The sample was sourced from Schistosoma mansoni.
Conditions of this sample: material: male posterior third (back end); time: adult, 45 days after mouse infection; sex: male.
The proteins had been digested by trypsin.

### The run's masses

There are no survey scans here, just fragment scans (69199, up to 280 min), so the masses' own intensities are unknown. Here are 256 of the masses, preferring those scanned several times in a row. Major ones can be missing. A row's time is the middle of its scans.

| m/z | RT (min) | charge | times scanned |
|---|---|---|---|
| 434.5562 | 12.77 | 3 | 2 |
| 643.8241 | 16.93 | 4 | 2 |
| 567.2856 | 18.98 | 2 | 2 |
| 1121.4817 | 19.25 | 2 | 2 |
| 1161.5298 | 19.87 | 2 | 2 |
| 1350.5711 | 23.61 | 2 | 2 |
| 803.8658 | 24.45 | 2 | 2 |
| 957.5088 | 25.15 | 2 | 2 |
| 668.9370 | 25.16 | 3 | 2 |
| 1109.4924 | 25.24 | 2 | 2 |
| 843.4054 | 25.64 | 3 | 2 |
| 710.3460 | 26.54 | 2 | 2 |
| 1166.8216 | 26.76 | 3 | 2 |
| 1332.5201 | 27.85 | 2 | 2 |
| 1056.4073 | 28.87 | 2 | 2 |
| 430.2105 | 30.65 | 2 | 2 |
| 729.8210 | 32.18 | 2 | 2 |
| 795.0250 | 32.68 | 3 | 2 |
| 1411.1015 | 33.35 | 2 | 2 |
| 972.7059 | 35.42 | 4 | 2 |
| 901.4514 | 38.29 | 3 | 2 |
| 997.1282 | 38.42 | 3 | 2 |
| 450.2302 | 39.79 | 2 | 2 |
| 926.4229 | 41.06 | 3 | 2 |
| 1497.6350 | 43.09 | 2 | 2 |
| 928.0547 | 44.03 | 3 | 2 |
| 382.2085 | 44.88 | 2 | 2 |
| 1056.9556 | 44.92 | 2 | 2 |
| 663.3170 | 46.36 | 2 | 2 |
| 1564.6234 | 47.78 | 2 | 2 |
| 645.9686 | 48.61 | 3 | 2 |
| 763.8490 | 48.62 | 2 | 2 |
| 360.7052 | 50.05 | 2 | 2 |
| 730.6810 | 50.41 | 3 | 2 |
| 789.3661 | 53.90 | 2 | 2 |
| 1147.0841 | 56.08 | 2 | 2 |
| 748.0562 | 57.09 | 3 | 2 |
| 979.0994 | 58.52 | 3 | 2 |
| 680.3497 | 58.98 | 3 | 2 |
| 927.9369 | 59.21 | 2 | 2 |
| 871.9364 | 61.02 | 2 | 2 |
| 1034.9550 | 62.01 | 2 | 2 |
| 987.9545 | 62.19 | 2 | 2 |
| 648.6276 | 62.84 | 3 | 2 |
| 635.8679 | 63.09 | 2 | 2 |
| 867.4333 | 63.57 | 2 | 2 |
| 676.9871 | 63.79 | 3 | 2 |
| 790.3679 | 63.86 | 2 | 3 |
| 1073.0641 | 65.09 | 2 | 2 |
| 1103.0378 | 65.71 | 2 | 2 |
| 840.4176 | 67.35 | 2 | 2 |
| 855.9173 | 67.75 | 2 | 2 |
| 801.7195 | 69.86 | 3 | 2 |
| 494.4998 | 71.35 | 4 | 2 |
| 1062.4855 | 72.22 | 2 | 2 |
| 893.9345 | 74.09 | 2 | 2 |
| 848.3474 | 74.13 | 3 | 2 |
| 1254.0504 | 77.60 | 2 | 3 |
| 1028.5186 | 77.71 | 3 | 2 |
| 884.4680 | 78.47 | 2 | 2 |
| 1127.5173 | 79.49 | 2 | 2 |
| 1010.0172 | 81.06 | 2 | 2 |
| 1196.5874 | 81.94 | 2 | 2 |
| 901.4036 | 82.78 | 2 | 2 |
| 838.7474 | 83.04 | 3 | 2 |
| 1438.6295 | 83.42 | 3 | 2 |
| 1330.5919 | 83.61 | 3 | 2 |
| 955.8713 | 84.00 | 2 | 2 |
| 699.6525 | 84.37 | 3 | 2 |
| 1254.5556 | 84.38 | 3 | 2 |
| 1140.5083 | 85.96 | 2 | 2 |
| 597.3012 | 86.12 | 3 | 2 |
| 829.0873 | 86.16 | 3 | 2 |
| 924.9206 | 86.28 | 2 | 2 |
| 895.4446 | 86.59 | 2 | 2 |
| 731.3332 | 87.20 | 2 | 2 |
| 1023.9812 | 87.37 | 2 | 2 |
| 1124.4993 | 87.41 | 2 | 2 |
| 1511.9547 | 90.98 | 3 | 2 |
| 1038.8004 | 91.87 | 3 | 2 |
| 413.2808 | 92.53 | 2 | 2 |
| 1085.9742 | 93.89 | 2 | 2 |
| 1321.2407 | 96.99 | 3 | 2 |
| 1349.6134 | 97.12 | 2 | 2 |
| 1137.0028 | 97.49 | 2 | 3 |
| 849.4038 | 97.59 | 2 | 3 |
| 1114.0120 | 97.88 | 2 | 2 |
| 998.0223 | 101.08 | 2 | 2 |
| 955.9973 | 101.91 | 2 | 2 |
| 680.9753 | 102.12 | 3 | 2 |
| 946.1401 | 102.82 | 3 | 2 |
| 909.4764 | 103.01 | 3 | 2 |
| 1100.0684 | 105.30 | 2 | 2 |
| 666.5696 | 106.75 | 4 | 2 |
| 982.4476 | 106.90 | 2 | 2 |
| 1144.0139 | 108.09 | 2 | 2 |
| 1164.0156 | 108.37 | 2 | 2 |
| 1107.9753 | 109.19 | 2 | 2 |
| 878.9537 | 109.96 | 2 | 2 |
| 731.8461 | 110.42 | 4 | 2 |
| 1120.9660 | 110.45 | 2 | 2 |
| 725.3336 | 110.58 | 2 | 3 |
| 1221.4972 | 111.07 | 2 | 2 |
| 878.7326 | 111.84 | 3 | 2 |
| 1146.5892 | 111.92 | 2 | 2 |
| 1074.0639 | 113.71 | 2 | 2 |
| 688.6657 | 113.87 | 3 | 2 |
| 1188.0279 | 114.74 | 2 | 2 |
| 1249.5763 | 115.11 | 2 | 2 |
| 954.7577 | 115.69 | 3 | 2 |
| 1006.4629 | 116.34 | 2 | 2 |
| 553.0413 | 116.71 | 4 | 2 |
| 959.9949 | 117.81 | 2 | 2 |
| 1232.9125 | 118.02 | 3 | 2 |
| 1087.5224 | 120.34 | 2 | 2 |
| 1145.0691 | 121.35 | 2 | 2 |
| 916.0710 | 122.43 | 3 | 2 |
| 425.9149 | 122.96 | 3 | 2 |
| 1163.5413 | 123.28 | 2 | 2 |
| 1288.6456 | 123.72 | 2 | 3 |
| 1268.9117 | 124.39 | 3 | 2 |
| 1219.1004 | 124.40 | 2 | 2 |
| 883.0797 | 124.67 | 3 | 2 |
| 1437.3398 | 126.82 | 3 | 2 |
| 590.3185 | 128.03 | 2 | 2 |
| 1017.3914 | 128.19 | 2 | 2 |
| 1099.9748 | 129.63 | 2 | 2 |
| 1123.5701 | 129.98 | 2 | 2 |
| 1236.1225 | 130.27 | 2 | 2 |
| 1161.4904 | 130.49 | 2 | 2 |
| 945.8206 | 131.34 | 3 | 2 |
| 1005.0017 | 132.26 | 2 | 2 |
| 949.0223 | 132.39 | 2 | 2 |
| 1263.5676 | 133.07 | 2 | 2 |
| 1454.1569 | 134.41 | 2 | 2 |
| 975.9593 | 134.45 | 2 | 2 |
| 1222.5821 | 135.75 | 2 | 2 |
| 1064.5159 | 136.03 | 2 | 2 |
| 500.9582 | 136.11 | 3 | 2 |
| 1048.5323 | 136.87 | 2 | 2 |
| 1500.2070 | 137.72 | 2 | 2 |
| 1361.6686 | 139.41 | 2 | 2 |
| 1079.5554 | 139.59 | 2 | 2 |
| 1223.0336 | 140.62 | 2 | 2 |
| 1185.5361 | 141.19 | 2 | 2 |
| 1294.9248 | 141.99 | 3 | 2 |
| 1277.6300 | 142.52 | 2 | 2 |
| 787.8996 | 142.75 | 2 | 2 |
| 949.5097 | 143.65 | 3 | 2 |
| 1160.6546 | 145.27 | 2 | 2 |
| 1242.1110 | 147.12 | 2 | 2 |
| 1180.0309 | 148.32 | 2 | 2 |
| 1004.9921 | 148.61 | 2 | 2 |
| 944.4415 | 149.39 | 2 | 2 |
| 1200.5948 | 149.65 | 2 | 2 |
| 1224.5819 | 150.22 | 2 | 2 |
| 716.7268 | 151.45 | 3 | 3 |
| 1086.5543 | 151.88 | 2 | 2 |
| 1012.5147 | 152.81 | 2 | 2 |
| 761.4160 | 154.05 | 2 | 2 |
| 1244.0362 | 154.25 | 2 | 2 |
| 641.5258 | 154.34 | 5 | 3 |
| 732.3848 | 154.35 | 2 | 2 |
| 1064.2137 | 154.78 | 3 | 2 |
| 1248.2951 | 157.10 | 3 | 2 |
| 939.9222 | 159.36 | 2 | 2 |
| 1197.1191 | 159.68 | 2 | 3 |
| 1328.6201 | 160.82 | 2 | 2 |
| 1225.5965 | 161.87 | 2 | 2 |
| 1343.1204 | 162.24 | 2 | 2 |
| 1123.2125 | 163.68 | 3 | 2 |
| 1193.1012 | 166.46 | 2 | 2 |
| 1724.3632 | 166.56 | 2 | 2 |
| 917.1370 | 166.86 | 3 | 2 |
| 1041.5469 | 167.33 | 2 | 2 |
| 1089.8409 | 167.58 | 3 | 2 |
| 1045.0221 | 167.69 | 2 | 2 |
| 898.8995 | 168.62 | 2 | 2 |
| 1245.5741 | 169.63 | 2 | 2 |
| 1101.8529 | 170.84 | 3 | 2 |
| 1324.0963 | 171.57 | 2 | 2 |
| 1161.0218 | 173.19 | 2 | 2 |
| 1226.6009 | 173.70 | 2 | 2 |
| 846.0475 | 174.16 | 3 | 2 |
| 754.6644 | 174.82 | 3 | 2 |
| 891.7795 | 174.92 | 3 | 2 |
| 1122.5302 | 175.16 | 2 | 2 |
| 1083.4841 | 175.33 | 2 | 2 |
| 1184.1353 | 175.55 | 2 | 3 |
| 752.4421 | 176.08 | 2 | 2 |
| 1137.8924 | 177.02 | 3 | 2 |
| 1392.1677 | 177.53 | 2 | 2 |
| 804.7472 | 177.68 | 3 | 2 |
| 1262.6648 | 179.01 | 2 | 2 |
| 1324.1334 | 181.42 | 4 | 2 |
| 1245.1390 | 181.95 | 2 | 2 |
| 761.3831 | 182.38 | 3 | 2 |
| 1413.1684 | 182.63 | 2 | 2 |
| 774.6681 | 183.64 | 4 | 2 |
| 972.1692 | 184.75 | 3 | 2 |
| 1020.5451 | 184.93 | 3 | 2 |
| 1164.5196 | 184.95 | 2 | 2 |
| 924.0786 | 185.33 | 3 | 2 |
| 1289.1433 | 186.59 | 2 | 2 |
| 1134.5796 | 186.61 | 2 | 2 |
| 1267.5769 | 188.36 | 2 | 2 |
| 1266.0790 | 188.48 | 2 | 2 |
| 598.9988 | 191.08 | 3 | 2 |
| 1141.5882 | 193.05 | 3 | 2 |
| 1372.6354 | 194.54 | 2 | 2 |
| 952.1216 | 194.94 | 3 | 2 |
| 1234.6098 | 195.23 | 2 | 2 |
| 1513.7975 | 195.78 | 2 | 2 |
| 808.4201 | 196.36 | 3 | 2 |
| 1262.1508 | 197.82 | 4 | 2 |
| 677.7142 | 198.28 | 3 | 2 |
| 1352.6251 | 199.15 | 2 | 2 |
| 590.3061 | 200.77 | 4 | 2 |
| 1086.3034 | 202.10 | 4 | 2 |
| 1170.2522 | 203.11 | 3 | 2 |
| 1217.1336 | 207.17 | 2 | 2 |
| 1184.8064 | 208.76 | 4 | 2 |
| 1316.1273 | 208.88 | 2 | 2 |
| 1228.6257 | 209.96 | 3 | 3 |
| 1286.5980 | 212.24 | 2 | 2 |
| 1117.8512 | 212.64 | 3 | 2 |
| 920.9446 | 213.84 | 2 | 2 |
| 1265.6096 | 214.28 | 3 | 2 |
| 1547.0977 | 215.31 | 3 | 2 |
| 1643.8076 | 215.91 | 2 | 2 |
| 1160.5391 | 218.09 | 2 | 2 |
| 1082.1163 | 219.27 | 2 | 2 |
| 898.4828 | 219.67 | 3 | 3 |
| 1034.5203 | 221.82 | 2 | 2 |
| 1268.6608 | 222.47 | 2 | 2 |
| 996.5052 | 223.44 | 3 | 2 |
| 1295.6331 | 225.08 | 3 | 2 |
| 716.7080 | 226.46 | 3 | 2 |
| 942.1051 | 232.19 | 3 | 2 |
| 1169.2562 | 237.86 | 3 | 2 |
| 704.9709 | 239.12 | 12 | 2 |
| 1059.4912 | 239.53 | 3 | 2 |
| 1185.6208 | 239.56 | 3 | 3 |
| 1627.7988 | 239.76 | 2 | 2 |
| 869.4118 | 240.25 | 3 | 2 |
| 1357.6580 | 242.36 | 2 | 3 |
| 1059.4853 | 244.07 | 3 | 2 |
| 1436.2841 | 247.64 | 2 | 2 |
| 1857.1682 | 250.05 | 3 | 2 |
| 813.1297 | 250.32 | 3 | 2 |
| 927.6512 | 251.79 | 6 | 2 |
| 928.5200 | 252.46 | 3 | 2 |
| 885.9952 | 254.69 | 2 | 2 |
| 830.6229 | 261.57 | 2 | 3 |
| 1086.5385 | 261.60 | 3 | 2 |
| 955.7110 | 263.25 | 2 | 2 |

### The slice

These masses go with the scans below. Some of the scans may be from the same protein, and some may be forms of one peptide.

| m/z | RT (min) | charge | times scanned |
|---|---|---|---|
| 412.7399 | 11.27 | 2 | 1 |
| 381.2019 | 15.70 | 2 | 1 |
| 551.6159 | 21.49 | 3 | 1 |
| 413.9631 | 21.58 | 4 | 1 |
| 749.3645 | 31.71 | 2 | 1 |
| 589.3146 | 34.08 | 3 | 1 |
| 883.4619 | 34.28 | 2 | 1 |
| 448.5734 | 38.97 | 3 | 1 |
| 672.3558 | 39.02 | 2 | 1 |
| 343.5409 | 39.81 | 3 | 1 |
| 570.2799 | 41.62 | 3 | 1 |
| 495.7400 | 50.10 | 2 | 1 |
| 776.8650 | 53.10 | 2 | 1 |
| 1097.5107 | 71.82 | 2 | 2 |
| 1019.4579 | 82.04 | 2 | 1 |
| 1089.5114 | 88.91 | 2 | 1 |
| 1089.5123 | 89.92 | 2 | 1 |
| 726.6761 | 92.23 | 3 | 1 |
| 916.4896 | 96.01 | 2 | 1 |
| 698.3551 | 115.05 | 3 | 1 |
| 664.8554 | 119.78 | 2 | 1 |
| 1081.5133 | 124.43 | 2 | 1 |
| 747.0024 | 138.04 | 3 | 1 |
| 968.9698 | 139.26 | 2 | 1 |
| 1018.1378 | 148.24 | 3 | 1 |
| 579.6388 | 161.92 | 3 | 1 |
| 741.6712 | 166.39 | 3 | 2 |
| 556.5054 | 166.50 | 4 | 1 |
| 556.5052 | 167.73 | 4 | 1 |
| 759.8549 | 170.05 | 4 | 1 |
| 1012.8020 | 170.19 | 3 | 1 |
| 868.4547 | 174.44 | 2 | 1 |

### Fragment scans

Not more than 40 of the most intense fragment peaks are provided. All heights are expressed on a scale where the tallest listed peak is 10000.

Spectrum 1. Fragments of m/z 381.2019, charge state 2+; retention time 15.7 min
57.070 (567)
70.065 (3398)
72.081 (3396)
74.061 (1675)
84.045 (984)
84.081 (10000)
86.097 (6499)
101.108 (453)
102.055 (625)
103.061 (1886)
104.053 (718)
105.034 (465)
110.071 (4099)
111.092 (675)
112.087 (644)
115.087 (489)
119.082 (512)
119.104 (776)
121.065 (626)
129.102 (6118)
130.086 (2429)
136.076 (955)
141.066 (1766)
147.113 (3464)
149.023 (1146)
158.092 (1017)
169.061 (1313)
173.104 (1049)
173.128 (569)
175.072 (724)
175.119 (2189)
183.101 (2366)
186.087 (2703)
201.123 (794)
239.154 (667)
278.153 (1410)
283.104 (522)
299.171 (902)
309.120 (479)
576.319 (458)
Top hit: ANANLMK
P(correct): 0.95
Next best: -
Source protein: Paramyosin (P06198)
Interpreted peaks: 147.113 y1, 278.153 y2, 576.319 y5, 186.087 b2, 129.102 y1-H2O, 130.086 y1-NH3, 169.061 b2-NH3, 158.092 a2, 299.171 ANL internal, 84.081 imm K-NH3, 86.097 imm L/I, 101.108 imm K, 104.053 imm M

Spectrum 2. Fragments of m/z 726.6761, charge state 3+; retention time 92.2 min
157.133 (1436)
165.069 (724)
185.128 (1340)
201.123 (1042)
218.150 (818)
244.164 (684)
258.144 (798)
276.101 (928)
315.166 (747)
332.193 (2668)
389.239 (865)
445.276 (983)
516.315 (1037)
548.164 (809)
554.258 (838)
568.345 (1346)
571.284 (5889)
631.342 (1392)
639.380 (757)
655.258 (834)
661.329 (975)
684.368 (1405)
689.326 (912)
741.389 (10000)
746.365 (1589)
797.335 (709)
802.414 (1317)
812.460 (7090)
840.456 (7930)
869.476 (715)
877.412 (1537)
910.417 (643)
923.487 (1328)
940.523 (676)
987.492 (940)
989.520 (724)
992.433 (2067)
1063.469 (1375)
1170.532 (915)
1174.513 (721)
Top hit: RLEGDIGVM(ox)QADMDDAINAK
P(correct): 0.99
Next best: -
Source protein: Paramyosin (P06198)
Interpreted peaks: 218.150 y2, 332.193 y3, 445.276 y4, 516.315 y5, 631.342 y6, 746.365 y7, 877.412 y8, 992.433 y9, 1063.469 y10, 571.284 b5, 684.368 b6, 741.389 b7, 840.456 b8, 987.492 b9, 201.123 y2-NH3, 315.166 y3-NH3, 1174.513 y11-NH3, 554.258 b5-NH3, 812.460 a8, 157.133 AI-CO internal, 185.128 AI internal, 276.101 M(ox)Q internal

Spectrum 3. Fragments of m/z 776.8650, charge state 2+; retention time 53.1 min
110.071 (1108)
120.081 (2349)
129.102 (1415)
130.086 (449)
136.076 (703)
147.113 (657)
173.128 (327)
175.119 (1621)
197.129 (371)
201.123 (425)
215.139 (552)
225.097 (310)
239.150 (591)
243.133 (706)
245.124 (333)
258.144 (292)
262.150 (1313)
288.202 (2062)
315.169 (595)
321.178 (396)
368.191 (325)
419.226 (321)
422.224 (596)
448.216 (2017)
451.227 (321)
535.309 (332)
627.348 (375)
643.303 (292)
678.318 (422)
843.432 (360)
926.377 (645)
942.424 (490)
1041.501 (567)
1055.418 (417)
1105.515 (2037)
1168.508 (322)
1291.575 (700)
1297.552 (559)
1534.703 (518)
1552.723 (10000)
Top hit: VRELESEFDGESR
P(correct): 0.99
Next best: -
Source protein: Paramyosin (P06198)
Interpreted peaks: 175.119 y1, 262.150 y2, 448.216 y4, 926.377 y8, 1055.418 y9, 1168.508 y10, 1297.552 y11, 627.348 b5, 843.432 b7, 1105.515 b9, 1291.575 b11, 245.124 y2-NH3, 239.150 b2-NH3, 368.191 b3-NH3, 1552.723 precursor, 120.081 imm F

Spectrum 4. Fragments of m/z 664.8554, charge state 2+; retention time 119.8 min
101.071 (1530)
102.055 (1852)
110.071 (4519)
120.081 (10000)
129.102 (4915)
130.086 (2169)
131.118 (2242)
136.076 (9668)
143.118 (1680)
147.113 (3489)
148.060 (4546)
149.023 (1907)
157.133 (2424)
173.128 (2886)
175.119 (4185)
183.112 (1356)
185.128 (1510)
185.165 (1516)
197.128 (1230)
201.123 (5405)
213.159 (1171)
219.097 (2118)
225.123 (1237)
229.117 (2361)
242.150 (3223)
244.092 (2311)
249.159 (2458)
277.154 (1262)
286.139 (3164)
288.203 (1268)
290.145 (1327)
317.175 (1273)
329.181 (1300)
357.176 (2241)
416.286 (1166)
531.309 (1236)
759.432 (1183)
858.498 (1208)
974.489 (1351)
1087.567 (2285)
Top hit: LQLAN(deam)EIEEIR
P(correct): 0.60
Next best: -
Source protein: Paramyosin (P06198), if the peptide is right
Interpreted peaks: 175.119 y1, 288.203 y2, 1087.567 y9, 242.150 b2, 225.123 b2-NH3, 101.071 imm Q, 102.055 imm E

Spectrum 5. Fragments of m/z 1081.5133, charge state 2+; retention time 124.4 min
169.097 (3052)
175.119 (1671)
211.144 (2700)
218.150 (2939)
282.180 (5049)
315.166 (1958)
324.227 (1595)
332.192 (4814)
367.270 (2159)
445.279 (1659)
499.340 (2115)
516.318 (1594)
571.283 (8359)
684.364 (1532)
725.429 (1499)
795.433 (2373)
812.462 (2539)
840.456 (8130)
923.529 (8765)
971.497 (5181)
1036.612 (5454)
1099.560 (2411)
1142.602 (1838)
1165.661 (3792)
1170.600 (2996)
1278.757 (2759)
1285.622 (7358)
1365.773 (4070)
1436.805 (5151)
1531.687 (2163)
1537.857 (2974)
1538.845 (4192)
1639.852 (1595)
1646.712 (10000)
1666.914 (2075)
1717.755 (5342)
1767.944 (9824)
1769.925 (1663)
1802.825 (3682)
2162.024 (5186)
Against scan 2, this peptide measures about 15.99 Da lighter. Recurring here: scan 2's b5, b6, b8, y2, y3, y4 and y5. Moved by the same mass: that scan's b9 to 971.497.
Top hit: RLEGDIGVMQADMDDAINAK
P(correct): 0.99
Next best: -
Source protein: Paramyosin (P06198)
Interpreted peaks: 218.150 y2, 332.192 y3, 445.279 y4, 516.318 y5, 571.283 b5, 684.364 b6, 840.456 b8, 971.497 b9, 1099.560 b10, 1170.600 b11, 1285.622 b12, 1531.687 b14, 1646.712 b15, 1717.755 b16, 315.166 y3-NH3, 812.462 a8, 1142.602 a11, 2162.024 precursor
Probably co-isolated: APLITETASLELPTPEPVRK, charge 2, m/z 1081.61; its peaks: 169.097 b2, 282.180 b3, 725.429 y6, 923.529 y8, 1036.612 y9, 1165.661 y10, 1365.773 y12, 1436.805 y13, 1537.857 y14, 1767.944 y16

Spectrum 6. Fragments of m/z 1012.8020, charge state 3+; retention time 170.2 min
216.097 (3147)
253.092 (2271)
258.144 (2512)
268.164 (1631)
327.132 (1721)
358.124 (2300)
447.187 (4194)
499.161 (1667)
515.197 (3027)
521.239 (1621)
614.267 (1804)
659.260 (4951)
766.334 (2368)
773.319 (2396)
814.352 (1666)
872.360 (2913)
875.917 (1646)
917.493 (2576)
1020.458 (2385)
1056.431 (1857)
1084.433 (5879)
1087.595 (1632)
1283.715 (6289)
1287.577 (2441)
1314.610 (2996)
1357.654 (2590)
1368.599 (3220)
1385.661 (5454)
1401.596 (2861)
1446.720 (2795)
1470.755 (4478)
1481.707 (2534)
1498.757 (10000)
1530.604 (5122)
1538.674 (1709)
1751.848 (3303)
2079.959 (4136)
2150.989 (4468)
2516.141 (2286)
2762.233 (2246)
Top hit: SQLEAERDNLASALHDAEEALHDMDQK
P(correct): 0.90
Next best: -
Source protein: Paramyosin (P06198)
Interpreted peaks: 521.239 y4, 773.319 y6, 1401.596 y12, 1538.674 y13, 216.097 b2, 1314.610 b12, 1385.661 b13, 1498.757 b14, 875.917 b16++, 2079.959 b19, 2150.989 b20, 2516.141 b23, 2762.233 b25, 258.144 y2-NH3, 1481.707 b14-NH3, 1470.755 a14, 499.161 HDMD internal

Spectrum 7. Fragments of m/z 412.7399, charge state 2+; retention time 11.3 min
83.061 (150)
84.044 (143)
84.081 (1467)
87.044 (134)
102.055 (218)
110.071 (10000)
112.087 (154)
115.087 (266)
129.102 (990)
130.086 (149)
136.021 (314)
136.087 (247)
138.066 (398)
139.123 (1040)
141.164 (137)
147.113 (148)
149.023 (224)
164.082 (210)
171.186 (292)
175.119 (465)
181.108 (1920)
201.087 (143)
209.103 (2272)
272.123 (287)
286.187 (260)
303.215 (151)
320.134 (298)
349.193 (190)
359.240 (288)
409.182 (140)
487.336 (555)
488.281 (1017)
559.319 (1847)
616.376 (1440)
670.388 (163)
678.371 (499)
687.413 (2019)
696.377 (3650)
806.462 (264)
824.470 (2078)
Top hit: HAEALRK
P(correct): 0.99
Next best: -
Source protein: Paramyosin (P06198)
Interpreted peaks: 147.113 y1, 303.215 y2, 487.336 y4, 616.376 y5, 687.413 y6, 209.103 b2, 409.182 b4, 678.371 b6, 129.102 y1-H2O, 130.086 y1-NH3, 286.187 y2-NH3, 670.388 y6-NH3, 320.134 b3-H2O, 181.108 a2, 824.470 precursor, 201.087 AE internal, 272.123 AEA internal, 84.044 imm E-H2O, 84.081 imm K-NH3, 102.055 imm E, 110.071 imm H, 112.087 imm R-NH3

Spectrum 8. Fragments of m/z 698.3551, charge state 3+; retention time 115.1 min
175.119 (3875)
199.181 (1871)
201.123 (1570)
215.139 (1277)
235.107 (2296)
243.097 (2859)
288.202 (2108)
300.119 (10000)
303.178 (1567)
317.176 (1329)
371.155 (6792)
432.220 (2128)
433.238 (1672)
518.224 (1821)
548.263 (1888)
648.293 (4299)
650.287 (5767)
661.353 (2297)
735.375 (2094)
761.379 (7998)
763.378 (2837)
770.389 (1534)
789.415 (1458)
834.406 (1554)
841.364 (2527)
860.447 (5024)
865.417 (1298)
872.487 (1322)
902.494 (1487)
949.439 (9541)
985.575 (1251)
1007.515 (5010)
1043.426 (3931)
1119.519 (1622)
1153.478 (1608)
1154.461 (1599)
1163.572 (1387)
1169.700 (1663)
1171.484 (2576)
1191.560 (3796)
Top hit: RYESNIADLEIQLDTANK
P(correct): 0.99
Next best: -
Source protein: Paramyosin (P06198)
Interpreted peaks: 433.238 y4, 548.263 y5, 661.353 y6, 789.415 y7, 902.494 y8, 650.287 b5, 763.378 b6, 834.406 b7, 949.439 b8, 1191.560 b10, 735.375 a6, 1163.572 a10

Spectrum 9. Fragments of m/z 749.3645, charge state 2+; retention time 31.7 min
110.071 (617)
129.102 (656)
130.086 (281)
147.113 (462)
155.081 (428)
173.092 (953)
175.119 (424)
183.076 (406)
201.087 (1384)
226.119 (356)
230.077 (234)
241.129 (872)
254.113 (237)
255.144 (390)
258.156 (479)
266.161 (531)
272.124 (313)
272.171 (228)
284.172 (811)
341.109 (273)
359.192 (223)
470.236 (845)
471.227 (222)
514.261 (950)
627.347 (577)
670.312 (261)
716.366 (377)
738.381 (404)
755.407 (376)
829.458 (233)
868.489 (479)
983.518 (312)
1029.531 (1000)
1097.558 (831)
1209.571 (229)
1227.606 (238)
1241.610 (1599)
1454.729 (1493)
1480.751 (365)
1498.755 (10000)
Top hit: EAAENN(deam)LQITEHK
P(correct): 0.98
Next best: -
Source protein: Paramyosin (P06198)
Interpreted peaks: 147.113 y1, 284.172 y2, 514.261 y4, 627.347 y5, 755.407 y6, 868.489 y7, 983.518 y8, 1097.558 y9, 201.087 b2, 272.124 b3, 129.102 y1-H2O, 130.086 y1-NH3, 266.161 y2-H2O, 738.381 y6-NH3, 1209.571 y10-NH3, 183.076 b2-H2O, 254.113 b3-H2O, 173.092 a2, 110.071 imm H

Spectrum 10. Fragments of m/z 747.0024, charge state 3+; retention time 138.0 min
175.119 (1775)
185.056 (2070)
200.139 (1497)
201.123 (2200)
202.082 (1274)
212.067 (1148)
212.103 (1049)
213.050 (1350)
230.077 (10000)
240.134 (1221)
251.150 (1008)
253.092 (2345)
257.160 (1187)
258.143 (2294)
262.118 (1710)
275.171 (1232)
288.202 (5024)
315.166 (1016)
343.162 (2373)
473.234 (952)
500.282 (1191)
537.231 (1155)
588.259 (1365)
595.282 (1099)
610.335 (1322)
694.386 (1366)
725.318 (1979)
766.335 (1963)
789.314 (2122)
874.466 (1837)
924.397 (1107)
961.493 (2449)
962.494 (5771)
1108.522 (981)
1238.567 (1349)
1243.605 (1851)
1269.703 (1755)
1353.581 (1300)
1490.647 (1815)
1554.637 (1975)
Top hit: DNLASALHDAEEALHDM(ox)DQK
P(correct): 0.90
Next best: -
Source protein: Paramyosin (P06198)
Interpreted peaks: 275.171 y2, 537.231 y4, 789.314 y6, 1554.637 y13, 230.077 b2, 343.162 b3, 257.160 y2-H2O, 258.143 y2-NH3, 473.234 y4-CH4SO, 588.259 y5-CH4SO, 725.318 y6-CH4SO, 1238.567 y11-CH4SO, 1353.581 y12-CH4SO, 1490.647 y13-CH4SO, 212.067 b2-H2O, 213.050 b2-NH3, 202.082 a2, 315.166 a3

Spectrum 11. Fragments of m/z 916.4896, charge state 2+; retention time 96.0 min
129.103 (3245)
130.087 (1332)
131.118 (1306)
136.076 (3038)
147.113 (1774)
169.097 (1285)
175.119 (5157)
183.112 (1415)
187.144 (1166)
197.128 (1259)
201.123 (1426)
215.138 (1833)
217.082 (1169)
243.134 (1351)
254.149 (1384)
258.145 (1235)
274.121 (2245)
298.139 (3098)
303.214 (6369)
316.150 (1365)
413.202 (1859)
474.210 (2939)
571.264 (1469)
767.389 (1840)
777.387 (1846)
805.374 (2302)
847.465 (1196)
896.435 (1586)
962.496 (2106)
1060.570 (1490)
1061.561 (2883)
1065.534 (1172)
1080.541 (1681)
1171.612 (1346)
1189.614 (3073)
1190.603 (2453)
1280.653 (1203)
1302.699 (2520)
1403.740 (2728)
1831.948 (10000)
Top hit: VSELTIQVN(deam)TLTNDKR
P(correct): 0.95
Next best: -
Source protein: Paramyosin (P06198)
Interpreted peaks: 175.119 y1, 303.214 y2, 847.465 y7, 962.496 y8, 1061.561 y9, 1189.614 y10, 1302.699 y11, 1403.740 y12, 316.150 b3, 1171.612 y10-H2O, 169.097 b2-H2O, 298.139 b3-H2O

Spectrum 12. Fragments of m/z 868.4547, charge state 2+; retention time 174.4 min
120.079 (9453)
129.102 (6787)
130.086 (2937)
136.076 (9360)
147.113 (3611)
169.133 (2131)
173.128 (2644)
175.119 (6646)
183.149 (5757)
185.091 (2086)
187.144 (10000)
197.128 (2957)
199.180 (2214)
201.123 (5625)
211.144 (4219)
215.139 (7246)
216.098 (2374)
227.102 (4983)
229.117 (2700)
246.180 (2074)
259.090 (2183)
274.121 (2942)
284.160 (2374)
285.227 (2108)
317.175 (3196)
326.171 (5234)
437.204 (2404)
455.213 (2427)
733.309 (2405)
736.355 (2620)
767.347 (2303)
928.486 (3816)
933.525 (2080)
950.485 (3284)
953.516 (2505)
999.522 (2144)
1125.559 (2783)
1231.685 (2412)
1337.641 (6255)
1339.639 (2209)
Top hit: TIEELTVTITEMEVK
P(correct): 0.90
Next best: -
Source protein: Paramyosin (P06198)
Interpreted peaks: 147.113 y1, 246.180 y2, 736.355 y6, 950.485 y8, 215.139 b2, 129.102 y1-H2O, 130.086 y1-NH3, 197.128 b2-H2O, 326.171 b3-H2O, 455.213 b4-H2O, 187.144 a2

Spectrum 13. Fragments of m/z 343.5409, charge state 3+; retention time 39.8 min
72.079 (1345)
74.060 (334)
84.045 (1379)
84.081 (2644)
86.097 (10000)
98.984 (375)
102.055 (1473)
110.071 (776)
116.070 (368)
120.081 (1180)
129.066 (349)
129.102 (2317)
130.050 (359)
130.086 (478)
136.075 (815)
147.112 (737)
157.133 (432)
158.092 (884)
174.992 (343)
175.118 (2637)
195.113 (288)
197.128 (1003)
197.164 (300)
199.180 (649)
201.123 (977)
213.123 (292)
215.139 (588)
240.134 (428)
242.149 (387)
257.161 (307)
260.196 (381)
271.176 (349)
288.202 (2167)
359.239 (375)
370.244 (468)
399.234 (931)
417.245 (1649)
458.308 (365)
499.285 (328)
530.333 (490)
Top hit: KQLEIEIR
P(correct): 0.99
Next best: -
Source protein: Paramyosin (P06198)
Interpreted peaks: 175.118 y1, 288.202 y2, 417.245 y3, 530.333 y4, 257.161 b2, 370.244 b3, 499.285 b4, 158.092 y1-NH3, 271.176 y2-NH3, 399.234 y3-H2O, 240.134 b2-NH3, 120.081 b2-H2O++, 242.149 QL internal, 84.045 imm E-H2O, 84.081 imm K-NH3, 86.097 imm L/I, 102.055 imm E

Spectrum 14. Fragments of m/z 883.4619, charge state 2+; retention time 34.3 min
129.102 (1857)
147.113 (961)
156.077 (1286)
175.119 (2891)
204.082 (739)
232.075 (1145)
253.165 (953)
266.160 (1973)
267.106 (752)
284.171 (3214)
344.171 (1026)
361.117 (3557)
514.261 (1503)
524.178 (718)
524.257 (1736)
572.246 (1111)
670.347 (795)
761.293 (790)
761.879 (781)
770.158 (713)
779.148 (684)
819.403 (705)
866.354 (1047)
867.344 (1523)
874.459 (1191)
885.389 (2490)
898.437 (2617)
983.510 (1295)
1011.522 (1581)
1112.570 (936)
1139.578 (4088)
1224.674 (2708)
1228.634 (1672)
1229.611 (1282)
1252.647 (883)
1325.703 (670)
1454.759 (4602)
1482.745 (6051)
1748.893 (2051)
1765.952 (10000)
Compared with scan 9, the neutral mass is about 268.19 Da heavier. The peaks in common include scan 9's y1, y2 and y4.
Top hit: LREAAENNLQITEHK
P(correct): 0.99
Next best: -
Source protein: Paramyosin (P06198)
Interpreted peaks: 147.113 y1, 284.171 y2, 514.261 y4, 670.347 b6, 898.437 b8, 1011.522 b9, 1139.578 b10, 1252.647 b11, 1482.745 b13, 129.102 y1-H2O, 266.160 y2-H2O, 253.165 b2-NH3, 1224.674 a11, 1454.759 a13, 874.459 precursor-H2O++

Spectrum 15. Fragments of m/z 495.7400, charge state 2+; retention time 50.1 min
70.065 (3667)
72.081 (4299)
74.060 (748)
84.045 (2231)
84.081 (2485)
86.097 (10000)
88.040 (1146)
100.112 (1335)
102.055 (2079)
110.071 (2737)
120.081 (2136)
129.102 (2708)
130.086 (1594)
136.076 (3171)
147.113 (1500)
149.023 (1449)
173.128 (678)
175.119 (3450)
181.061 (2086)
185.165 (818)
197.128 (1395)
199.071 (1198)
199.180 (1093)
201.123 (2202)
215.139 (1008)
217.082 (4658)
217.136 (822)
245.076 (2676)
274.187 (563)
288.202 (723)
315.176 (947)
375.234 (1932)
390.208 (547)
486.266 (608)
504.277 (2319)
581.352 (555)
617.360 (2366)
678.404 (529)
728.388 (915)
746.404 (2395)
Top hit: DEELESLR
P(correct): 0.99
Next best: -
Source protein: Paramyosin (P06198)
Interpreted peaks: 175.119 y1, 288.202 y2, 375.234 y3, 504.277 y4, 617.360 y5, 746.404 y6, 245.076 b2, 486.266 y4-H2O, 728.388 y6-H2O, 88.040 a1, 217.082 a2, 173.128 SL-CO internal, 201.123 SL internal, 84.045 imm E-H2O, 86.097 imm L/I, 102.055 imm E

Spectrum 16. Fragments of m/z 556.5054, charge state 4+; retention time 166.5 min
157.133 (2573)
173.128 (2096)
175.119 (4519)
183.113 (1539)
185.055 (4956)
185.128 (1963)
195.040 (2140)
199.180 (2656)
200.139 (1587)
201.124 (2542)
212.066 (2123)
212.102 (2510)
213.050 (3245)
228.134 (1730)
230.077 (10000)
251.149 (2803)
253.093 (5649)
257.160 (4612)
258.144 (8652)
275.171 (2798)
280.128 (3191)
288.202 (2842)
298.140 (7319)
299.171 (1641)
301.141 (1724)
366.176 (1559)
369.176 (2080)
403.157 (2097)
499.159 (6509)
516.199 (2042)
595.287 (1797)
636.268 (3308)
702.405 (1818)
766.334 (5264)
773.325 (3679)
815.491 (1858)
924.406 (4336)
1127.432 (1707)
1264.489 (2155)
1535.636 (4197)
Relative to scan 10, the neutral mass is about 15.99 Da lighter. Recurring here: that scan's b2 and y2. Shifted by that mass: that scan's y6 to 773.325.
Top hit: DNLASALHDAEEALHDMDQK
P(correct): 0.60
Next best: -
Source protein: Paramyosin (P06198), if the peptide is right
Interpreted peaks: 275.171 y2, 636.268 y5, 773.325 y6, 230.077 b2, 257.160 y2-H2O, 258.144 y2-NH3, 212.066 b2-H2O, 213.050 b2-NH3, 299.171 NLA internal, 366.176 LHD internal, 499.159 HDMD internal

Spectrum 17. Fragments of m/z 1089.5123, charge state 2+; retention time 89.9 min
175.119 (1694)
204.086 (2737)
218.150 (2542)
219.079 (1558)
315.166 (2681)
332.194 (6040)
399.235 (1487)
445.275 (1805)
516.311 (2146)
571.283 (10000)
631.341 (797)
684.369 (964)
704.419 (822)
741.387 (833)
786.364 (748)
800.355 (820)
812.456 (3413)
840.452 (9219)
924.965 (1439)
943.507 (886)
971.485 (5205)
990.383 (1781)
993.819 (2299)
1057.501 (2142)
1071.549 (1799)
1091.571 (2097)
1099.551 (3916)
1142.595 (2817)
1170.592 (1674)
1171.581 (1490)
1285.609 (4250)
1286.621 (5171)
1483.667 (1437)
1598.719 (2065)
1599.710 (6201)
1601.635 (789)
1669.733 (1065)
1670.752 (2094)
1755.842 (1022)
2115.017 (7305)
The same neutral mass as scan 2, at another charge, but 2 min earlier. A modification may sit on another residue here, which would move the fragments between the two sites. Recurring here: scan 2's b6, b7, b8, y2, y3, y4, y5 and y6.
Top hit: RLEGDIGVMQADM(ox)DDAINAK
P(correct): 0.99
Next best: -
Source protein: Paramyosin (P06198)
Interpreted peaks: 218.150 y2, 332.194 y3, 445.275 y4, 516.311 y5, 631.341 y6, 399.235 b3, 571.283 b5, 684.369 b6, 741.387 b7, 840.452 b8, 971.485 b9, 1099.551 b10, 1170.592 b11, 1285.609 b12, 315.166 y3-NH3, 812.456 a8, 943.507 a9, 1142.595 a11, 1286.621 b12 isotope

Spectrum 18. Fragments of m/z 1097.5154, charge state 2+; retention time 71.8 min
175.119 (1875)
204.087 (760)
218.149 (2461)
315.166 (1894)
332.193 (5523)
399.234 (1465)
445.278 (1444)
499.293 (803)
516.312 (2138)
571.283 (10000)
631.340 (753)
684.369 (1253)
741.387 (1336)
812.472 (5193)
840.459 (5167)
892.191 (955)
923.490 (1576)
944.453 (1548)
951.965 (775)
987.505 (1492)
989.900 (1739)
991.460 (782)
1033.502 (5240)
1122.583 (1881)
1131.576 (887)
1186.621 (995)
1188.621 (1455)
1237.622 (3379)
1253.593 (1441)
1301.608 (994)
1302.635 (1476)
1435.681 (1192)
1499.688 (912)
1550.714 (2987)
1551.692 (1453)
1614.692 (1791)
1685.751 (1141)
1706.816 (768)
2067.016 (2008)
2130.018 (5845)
Compared with scan 17, the neutral mass is about 16.01 Da heavier. The peaks in common include scan 17's b6, b7, b8, y2, y3, y4, y5 and y6. Shifted by that mass: that scan's b9 to 987.505, b12 to 1301.608.
Top hit: RLEGDIGVM(ox)QADM(ox)DDAINAK
P(correct): 0.90
Next best: -
Source protein: Paramyosin (P06198)
Interpreted peaks: 218.149 y2, 332.193 y3, 445.278 y4, 516.312 y5, 631.340 y6, 399.234 b3, 571.283 b5, 684.369 b6, 741.387 b7, 840.459 b8, 987.505 b9, 1301.608 b12, 315.166 y3-NH3, 499.293 y5-NH3, 923.490 b9-CH4SO, 1122.583 b11-CH4SO, 1237.622 b12-CH4SO, 1499.688 b14-CH4SO, 1685.751 b16-CH4SO

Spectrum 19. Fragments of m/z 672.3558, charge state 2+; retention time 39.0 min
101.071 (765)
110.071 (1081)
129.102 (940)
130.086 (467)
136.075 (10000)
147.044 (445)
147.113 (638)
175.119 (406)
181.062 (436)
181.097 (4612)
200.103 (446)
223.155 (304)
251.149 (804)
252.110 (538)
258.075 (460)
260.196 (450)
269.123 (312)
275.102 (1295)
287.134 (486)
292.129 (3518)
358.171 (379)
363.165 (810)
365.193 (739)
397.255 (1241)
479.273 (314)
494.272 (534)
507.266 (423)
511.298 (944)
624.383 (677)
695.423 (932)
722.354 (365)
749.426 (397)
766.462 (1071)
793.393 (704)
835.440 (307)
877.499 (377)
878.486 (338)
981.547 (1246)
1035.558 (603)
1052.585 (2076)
Top hit: YQASQAALNHLK
P(correct): 0.99
Next best: -
Source protein: Paramyosin (P06198)
Interpreted peaks: 147.113 y1, 260.196 y2, 397.255 y3, 511.298 y4, 624.383 y5, 695.423 y6, 766.462 y7, 981.547 y9, 1052.585 y10, 292.129 b2, 363.165 b3, 129.102 y1-H2O, 130.086 y1-NH3, 494.272 y4-NH3, 749.426 y7-NH3, 1035.558 y10-NH3, 275.102 b2-NH3, 200.103 QA internal, 223.155 HL-CO internal, 251.149 HL internal, 252.110 NH internal, 269.123 QAS-H2O internal, 287.134 QAS internal, 358.171 ASQA internal, 365.193 LNH internal, 101.071 imm Q, 110.071 imm H, 136.075 imm Y

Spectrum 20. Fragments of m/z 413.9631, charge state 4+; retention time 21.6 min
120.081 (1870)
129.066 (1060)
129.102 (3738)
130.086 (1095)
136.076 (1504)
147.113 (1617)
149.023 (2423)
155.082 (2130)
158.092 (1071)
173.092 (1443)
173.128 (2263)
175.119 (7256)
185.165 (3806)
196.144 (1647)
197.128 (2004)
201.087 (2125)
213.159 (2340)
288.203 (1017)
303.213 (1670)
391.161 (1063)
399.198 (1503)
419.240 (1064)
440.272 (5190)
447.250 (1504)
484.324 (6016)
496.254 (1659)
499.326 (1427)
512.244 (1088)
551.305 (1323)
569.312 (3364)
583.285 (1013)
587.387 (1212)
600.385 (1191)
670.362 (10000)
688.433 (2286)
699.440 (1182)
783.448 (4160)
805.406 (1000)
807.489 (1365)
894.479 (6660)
Top hit: EAAENNLQITEHKR
P(correct): 0.99
Next best: -
Source protein: Paramyosin (P06198)
Interpreted peaks: 175.119 y1, 303.213 y2, 440.272 y3, 569.312 y4, 670.362 y5, 783.448 y6, 201.087 b2, 158.092 y1-NH3, 551.305 y4-H2O, 894.479 y7-NH3, 447.250 y7-H2O++, 173.092 a2, 496.254 TEHK internal

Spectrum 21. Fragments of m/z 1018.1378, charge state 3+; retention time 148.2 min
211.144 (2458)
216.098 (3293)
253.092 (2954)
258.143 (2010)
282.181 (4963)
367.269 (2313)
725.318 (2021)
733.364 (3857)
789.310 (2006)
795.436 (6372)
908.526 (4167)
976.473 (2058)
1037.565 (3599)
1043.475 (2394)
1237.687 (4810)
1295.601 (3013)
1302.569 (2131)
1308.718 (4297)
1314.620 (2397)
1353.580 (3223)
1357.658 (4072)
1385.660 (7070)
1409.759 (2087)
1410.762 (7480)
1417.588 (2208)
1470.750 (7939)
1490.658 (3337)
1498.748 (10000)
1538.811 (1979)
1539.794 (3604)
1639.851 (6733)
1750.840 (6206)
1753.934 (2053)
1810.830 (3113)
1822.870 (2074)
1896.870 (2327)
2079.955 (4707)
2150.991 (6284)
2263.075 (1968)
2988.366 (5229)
Compared with scan 6, the neutral mass is about 16.01 Da heavier. Recurring here: that scan's b2, b12, b13, b14, b19 and b20. Shifted by that mass: scan 6's y6 to 789.310, y12 to 1417.588.
Top hit: SQLEAERDNLASALHDAEEALHDM(ox)DQK
P(correct): 0.90
Next best: -
Source protein: Paramyosin (P06198)
Interpreted peaks: 789.310 y6, 1302.569 y11, 1417.588 y12, 216.098 b2, 1043.475 b9, 1314.620 b12, 1385.660 b13, 1498.748 b14, 1750.840 b16, 2079.955 b19, 2150.991 b20, 258.143 y2-NH3, 725.318 y6-CH4SO, 1490.658 y13-CH4SO, 1470.750 a14

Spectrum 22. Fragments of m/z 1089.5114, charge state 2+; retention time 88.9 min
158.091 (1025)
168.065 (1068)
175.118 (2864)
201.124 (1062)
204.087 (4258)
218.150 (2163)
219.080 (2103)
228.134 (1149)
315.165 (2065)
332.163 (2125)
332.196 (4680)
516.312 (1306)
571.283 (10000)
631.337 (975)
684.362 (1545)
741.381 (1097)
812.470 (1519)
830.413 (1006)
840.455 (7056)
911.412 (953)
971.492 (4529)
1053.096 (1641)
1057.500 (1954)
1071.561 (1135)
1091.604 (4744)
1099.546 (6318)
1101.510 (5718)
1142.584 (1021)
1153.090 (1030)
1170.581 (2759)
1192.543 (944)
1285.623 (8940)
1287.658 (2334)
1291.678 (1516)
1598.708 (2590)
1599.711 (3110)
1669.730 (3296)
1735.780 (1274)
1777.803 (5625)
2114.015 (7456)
The same neutral mass as scan 2, in a different charge state, but 3 min earlier. A modification may sit on another residue here, which would move the fragments between the two sites. Shared peaks include that scan's b5, b6, b7, b8, y2, y3, y5 and y6.
Top hit: RLEGDIGVMQADM(ox)DDAINAK
P(correct): 0.99
Next best: -
Source protein: Paramyosin (P06198)
Interpreted peaks: 218.150 y2, 332.196 y3, 516.312 y5, 631.337 y6, 571.283 b5, 684.362 b6, 741.381 b7, 840.455 b8, 971.492 b9, 1099.546 b10, 1170.581 b11, 1285.623 b12, 201.124 y2-NH3, 315.165 y3-NH3, 1598.708 b15-CH4SO, 1669.730 b16-CH4SO, 1071.561 a10, 1057.500 precursor-CH4SO++, 228.134 IN internal, 1599.711 b15-CH4SO isotope

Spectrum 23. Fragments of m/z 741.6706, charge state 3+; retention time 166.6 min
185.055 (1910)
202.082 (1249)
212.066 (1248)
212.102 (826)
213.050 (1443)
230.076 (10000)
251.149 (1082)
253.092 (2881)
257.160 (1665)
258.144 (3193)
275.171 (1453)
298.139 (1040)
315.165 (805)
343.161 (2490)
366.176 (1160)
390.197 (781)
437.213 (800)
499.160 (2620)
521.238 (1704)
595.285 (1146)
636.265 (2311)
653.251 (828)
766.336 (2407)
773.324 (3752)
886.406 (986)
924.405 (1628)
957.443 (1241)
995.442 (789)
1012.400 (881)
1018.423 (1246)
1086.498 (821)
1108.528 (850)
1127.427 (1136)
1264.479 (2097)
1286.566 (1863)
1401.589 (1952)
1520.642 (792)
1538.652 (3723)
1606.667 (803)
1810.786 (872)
Compared with scan 10, the neutral mass is about 16.00 Da lighter. The peaks in common include scan 10's b2, b3 and y2. Shifted by that mass: scan 10's y4 to 521.238, y6 to 773.324, y13 to 1538.652.
Top hit: DNLASALHDAEEALHDMDQK
P(correct): 0.99
Next best: -
Source protein: Paramyosin (P06198)
Interpreted peaks: 275.171 y2, 390.197 y3, 521.238 y4, 636.265 y5, 773.324 y6, 886.406 y7, 957.443 y8, 1286.566 y11, 1401.589 y12, 1538.652 y13, 230.076 b2, 343.161 b3, 257.160 y2-H2O, 258.144 y2-NH3, 1520.642 y13-H2O, 212.066 b2-H2O, 213.050 b2-NH3, 202.082 a2, 315.165 a3, 251.149 LH internal, 253.092 HD internal, 366.176 LHD internal, 437.213 ALHD internal, 499.160 HDMD internal

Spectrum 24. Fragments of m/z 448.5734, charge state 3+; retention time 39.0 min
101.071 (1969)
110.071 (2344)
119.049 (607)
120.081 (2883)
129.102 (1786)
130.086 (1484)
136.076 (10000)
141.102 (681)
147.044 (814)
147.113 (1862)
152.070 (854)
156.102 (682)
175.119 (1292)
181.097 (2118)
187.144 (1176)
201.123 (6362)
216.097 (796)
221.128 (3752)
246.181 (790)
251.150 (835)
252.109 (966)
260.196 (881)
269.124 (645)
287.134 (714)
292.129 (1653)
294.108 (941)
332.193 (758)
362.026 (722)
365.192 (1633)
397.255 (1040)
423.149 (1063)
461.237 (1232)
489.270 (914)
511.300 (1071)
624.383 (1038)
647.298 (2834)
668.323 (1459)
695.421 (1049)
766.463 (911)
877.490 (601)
Same neutral mass as scan 19, at another charge and at about the same time. Shared peaks include scan 19's b2, y1, y2, y3, y4, y5, y6 and y7.
Top hit: YQASQAALNHLK
P(correct): 0.99
Next best: -
Source protein: Paramyosin (P06198)
Interpreted peaks: 147.113 y1, 260.196 y2, 397.255 y3, 511.300 y4, 624.383 y5, 695.421 y6, 766.463 y7, 292.129 b2, 129.102 y1-H2O, 130.086 y1-NH3, 877.490 y8-NH3, 269.124 QAS-H2O internal, 287.134 QAS internal, 365.192 LNH internal, 101.071 imm Q, 110.071 imm H, 136.076 imm Y

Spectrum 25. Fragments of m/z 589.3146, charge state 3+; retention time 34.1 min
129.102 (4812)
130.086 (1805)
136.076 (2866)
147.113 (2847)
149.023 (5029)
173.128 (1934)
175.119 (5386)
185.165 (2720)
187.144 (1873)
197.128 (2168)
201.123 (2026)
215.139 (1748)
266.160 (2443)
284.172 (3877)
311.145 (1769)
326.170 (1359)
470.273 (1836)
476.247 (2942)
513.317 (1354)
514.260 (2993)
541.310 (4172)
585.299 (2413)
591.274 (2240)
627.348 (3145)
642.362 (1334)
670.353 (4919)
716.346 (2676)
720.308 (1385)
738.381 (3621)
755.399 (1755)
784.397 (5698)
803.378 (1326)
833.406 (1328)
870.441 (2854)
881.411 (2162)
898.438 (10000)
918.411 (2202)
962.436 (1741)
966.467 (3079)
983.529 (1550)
Same neutral mass as scan 14, in a different charge state and at about the same time. The peaks in common include scan 14's b6, b8, y1, y2 and y4.
Top hit: LREAAENNLQITEHK
P(correct): 0.90
Next best: -
Source protein: Paramyosin (P06198)
Interpreted peaks: 147.113 y1, 284.172 y2, 514.260 y4, 627.348 y5, 755.399 y6, 470.273 b4, 541.310 b5, 670.353 b6, 784.397 b7, 898.438 b8, 129.102 y1-H2O, 130.086 y1-NH3, 266.160 y2-H2O, 738.381 y6-NH3, 881.411 b8-NH3, 513.317 a5, 642.362 a6, 870.441 a8, 187.144 IT-CO internal, 197.128 IT-H2O internal, 215.139 IT internal

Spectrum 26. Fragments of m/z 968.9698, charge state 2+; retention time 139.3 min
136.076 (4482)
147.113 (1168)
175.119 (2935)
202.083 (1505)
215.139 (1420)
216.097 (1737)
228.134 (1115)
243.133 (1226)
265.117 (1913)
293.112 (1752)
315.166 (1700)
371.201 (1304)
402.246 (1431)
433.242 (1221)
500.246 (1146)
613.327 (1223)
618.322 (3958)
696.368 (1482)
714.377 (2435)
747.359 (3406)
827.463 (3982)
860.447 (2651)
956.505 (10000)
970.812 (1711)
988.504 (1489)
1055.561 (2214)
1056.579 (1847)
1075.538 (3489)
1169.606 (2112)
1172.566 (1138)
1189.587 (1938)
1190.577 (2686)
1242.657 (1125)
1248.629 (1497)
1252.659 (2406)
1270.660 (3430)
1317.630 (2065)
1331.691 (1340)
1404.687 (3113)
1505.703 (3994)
Top hit: YESNIADLEIQLDTANK
P(correct): 0.60
Next best: -
Source protein: Paramyosin (P06198), if the peptide is right
Interpreted peaks: 147.113 y1, 433.242 y4, 293.112 b2, 315.166 y3-NH3, 265.117 a2, 136.076 imm Y

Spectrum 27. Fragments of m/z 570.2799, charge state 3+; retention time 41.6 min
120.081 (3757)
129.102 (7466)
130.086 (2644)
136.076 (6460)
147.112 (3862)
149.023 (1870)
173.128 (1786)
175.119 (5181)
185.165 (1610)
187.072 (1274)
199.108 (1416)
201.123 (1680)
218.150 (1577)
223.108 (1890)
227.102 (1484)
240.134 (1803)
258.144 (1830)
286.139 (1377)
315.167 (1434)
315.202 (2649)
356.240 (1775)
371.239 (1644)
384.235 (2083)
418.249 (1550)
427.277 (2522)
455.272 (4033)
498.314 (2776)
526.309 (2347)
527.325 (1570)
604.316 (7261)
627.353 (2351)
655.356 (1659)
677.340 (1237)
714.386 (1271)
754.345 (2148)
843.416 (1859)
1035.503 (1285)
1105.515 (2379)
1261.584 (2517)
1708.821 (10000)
Relative to scan 3, this peptide measures about 156.10 Da heavier. The peaks in common include scan 3's b5, b7, b9 and y1. Moved by the same mass: that scan's y2 to 418.249 (y3 here), y4 to 604.316 (y5 here).
Top hit: VRELESEFDGESRR
P(correct): 0.90
Next best: -
Source protein: Paramyosin (P06198)
Interpreted peaks: 175.119 y1, 418.249 y3, 604.316 y5, 627.353 b5, 714.386 b6, 843.416 b7, 1105.515 b9, 120.081 b2-NH3++, 1708.821 precursor

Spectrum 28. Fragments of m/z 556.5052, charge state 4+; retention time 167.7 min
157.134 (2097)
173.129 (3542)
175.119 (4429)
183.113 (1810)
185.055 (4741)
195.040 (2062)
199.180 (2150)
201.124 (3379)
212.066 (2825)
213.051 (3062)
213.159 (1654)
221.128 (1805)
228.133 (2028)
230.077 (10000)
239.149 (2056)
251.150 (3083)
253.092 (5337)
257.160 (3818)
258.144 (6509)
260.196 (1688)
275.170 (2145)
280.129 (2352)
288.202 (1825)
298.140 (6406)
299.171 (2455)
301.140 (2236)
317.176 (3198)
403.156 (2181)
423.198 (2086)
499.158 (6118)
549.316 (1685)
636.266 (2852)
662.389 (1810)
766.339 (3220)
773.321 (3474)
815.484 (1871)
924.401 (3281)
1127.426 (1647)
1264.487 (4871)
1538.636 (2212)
Same neutral mass as scan 23, in a different charge state. Recurring here: that scan's b2, y2, y5, y6 and y13.
Top hit: DNLASALHDAEEALHDMDQK
P(correct): 0.90
Next best: -
Source protein: Paramyosin (P06198)
Interpreted peaks: 275.170 y2, 636.266 y5, 773.321 y6, 1538.636 y13, 230.077 b2, 257.160 y2-H2O, 258.144 y2-NH3, 212.066 b2-H2O, 213.051 b2-NH3, 299.171 NLA internal, 499.158 HDMD internal

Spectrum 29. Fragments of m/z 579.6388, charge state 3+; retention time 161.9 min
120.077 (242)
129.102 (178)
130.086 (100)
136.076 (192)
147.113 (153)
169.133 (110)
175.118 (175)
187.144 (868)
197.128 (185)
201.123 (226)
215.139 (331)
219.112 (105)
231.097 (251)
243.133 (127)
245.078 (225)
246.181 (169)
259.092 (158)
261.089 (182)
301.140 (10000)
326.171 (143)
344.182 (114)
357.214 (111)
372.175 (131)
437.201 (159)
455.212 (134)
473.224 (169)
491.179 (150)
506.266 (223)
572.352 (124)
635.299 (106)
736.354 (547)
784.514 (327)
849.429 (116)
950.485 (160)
Top hit: TIEELTVTITEMEVK selected as M+1
P(correct): 0.99
Next best: -
Source protein: Paramyosin (P06198)
Interpreted peaks: 147.113 y1, 246.181 y2, 506.266 y4, 635.299 y5, 736.354 y6, 849.429 y7, 950.485 y8, 215.139 b2, 344.182 b3, 473.224 b4, 129.102 y1-H2O, 130.086 y1-NH3, 357.214 y3-H2O, 197.128 b2-H2O, 326.171 b3-H2O, 455.212 b4-H2O, 187.144 a2, 372.175 IEE internal, 491.179 TEME internal

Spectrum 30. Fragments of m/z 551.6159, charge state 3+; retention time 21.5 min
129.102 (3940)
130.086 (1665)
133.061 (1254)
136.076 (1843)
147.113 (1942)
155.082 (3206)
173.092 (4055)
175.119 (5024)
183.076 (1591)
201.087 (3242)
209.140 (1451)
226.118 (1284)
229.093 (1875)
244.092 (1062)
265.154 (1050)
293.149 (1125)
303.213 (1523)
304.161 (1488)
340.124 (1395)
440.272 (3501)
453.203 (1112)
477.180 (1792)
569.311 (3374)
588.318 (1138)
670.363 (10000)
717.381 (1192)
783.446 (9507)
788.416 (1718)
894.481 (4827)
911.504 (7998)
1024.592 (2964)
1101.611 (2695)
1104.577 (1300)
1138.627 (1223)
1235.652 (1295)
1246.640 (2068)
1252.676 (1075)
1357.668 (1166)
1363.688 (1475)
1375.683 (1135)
The same neutral mass as scan 20, at another charge and at about the same time. Recurring here: scan 20's b2, y1, y2, y3, y4, y5 and y6.
Top hit: EAAENNLQITEHKR
P(correct): 0.99
Next best: -
Source protein: Paramyosin (P06198)
Interpreted peaks: 175.119 y1, 303.213 y2, 440.272 y3, 569.311 y4, 670.363 y5, 783.446 y6, 911.504 y7, 1024.592 y8, 1138.627 y9, 1252.676 y10, 201.087 b2, 894.481 y7-NH3, 1235.652 y10-NH3, 183.076 b2-H2O, 173.092 a2, 229.093 NN internal, 244.092 EN internal

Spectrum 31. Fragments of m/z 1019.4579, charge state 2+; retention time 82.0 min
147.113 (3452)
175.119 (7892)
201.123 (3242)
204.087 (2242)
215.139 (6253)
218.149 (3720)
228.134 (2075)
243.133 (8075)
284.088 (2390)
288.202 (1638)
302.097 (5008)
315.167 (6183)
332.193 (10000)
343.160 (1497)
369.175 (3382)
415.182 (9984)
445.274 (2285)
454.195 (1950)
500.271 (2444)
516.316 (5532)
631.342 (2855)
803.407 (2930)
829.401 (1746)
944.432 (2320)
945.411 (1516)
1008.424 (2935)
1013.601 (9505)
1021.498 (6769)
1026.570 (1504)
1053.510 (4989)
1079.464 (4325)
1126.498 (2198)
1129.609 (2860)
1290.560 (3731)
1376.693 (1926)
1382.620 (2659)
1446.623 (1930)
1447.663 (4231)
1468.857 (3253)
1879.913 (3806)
Against scan 2, this peptide measures about 140.11 Da lighter. The peaks in common include scan 2's y2, y3, y4, y5 and y6.
Top hit: LEGDIGVM(ox)QADM(ox)DDAINAK
P(correct): 0.99
Next best: -
Source protein: Paramyosin (P06198)
Interpreted peaks: 147.113 y1, 218.149 y2, 332.193 y3, 445.274 y4, 516.316 y5, 631.342 y6, 1008.424 y9, 1079.464 y10, 243.133 b2, 415.182 b4, 201.123 y2-NH3, 315.167 y3-NH3, 829.401 y8-CH4SO, 944.432 y9-CH4SO, 1290.560 y12-CH4SO, 215.139 a2, 228.134 IN internal, 284.088 EGD-H2O internal, 302.097 EGD internal, 343.160 GDIG internal

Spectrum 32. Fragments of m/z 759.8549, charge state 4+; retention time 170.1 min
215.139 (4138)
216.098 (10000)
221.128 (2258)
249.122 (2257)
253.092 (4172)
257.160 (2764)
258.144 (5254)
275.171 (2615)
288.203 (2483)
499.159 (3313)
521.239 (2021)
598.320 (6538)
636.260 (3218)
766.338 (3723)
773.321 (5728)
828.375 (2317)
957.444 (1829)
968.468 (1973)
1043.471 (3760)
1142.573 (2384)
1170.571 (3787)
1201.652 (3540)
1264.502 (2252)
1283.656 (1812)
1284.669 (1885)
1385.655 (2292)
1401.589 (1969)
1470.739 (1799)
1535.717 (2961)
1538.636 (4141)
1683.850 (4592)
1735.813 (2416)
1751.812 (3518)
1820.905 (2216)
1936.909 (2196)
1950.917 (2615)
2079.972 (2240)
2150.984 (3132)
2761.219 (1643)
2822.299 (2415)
The same neutral mass as scan 6, at another charge and at about the same time. Shared peaks include scan 6's b2, b13, b19, b20, y4, y6 and y12.
Top hit: SQLEAERDNLASALHDAEEALHDMDQK
P(correct): 0.90
Next best: -
Source protein: Paramyosin (P06198)
Interpreted peaks: 275.171 y2, 521.239 y4, 636.260 y5, 773.321 y6, 957.444 y8, 1401.589 y12, 1538.636 y13, 216.098 b2, 1043.471 b9, 1385.655 b13, 1950.917 b18, 2079.972 b19, 2150.984 b20, 257.160 y2-H2O, 258.144 y2-NH3, 253.092 HD internal, 499.159 HDMD internal

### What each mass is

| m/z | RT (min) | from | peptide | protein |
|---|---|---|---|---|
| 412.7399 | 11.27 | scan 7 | HAEALRK | Paramyosin (P06198) |
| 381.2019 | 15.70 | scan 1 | ANANLMK | Paramyosin (P06198) |
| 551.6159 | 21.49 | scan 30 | EAAENNLQITEHKR | Paramyosin (P06198) |
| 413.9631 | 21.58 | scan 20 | EAAENNLQITEHKR | Paramyosin (P06198) |
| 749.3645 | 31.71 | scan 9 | EAAENN(deam)LQITEHK | Paramyosin (P06198) |
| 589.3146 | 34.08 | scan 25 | LREAAENNLQITEHK | Paramyosin (P06198) |
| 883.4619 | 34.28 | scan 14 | LREAAENNLQITEHK | Paramyosin (P06198) |
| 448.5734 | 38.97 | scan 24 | YQASQAALNHLK | Paramyosin (P06198) |
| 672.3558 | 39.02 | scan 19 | YQASQAALNHLK | Paramyosin (P06198) |
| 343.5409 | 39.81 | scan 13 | KQLEIEIR | Paramyosin (P06198) |
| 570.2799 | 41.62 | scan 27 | VRELESEFDGESRR | Paramyosin (P06198) |
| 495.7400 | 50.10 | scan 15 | DEELESLR | Paramyosin (P06198) |
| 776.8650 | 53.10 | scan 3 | VRELESEFDGESR | Paramyosin (P06198) |
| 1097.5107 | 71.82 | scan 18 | RLEGDIGVM(ox)QADM(ox)DDAINAK | Paramyosin (P06198) |
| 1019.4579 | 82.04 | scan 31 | LEGDIGVM(ox)QADM(ox)DDAINAK | Paramyosin (P06198) |
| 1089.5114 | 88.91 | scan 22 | RLEGDIGVMQADM(ox)DDAINAK | Paramyosin (P06198) |
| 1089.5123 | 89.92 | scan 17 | RLEGDIGVMQADM(ox)DDAINAK | Paramyosin (P06198) |
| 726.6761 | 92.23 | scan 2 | RLEGDIGVM(ox)QADMDDAINAK | Paramyosin (P06198) |
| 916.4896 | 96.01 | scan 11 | VSELTIQVN(deam)TLTNDKR | Paramyosin (P06198) |
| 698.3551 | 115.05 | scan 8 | RYESNIADLEIQLDTANK | Paramyosin (P06198) |
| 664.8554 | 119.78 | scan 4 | LQLAN(deam)EIEEIR (uncertain) | Paramyosin (P06198), if the peptide is right |
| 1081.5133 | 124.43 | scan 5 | RLEGDIGVMQADMDDAINAK | Paramyosin (P06198) |
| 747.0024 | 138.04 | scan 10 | DNLASALHDAEEALHDM(ox)DQK | Paramyosin (P06198) |
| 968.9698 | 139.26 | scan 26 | YESNIADLEIQLDTANK (uncertain) | Paramyosin (P06198), if the peptide is right |
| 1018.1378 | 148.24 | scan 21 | SQLEAERDNLASALHDAEEALHDM(ox)DQK | Paramyosin (P06198) |
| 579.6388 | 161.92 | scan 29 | TIEELTVTITEMEVK selected as M+1 | Paramyosin (P06198) |
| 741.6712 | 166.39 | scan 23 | DNLASALHDAEEALHDMDQK | Paramyosin (P06198) |
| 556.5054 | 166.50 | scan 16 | DNLASALHDAEEALHDMDQK (uncertain) | Paramyosin (P06198), if the peptide is right |
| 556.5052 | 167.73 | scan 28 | DNLASALHDAEEALHDMDQK | Paramyosin (P06198) |
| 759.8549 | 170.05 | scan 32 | SQLEAERDNLASALHDAEEALHDMDQK | Paramyosin (P06198) |
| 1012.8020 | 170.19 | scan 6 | SQLEAERDNLASALHDAEEALHDMDQK | Paramyosin (P06198) |
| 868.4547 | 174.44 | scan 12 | TIEELTVTITEMEVK | Paramyosin (P06198) |

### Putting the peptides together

- Scans 1, 2, 3, 5, 6, 7, 8, 9, 10, 11, 12, 13, 14, 15, 17, 18, 19, 20, 21, 22, 23, 24, 25, 27, 28, 29, 30, 31 and 32: 17 peptides of Paramyosin (P06198). These scans cover residues 447-485, 496-503, 509-523, 534-558, 580-595, 630-665, 695-708 and 736-749 of its 866 residues. Scans 4, 16 and 26 may belong here too.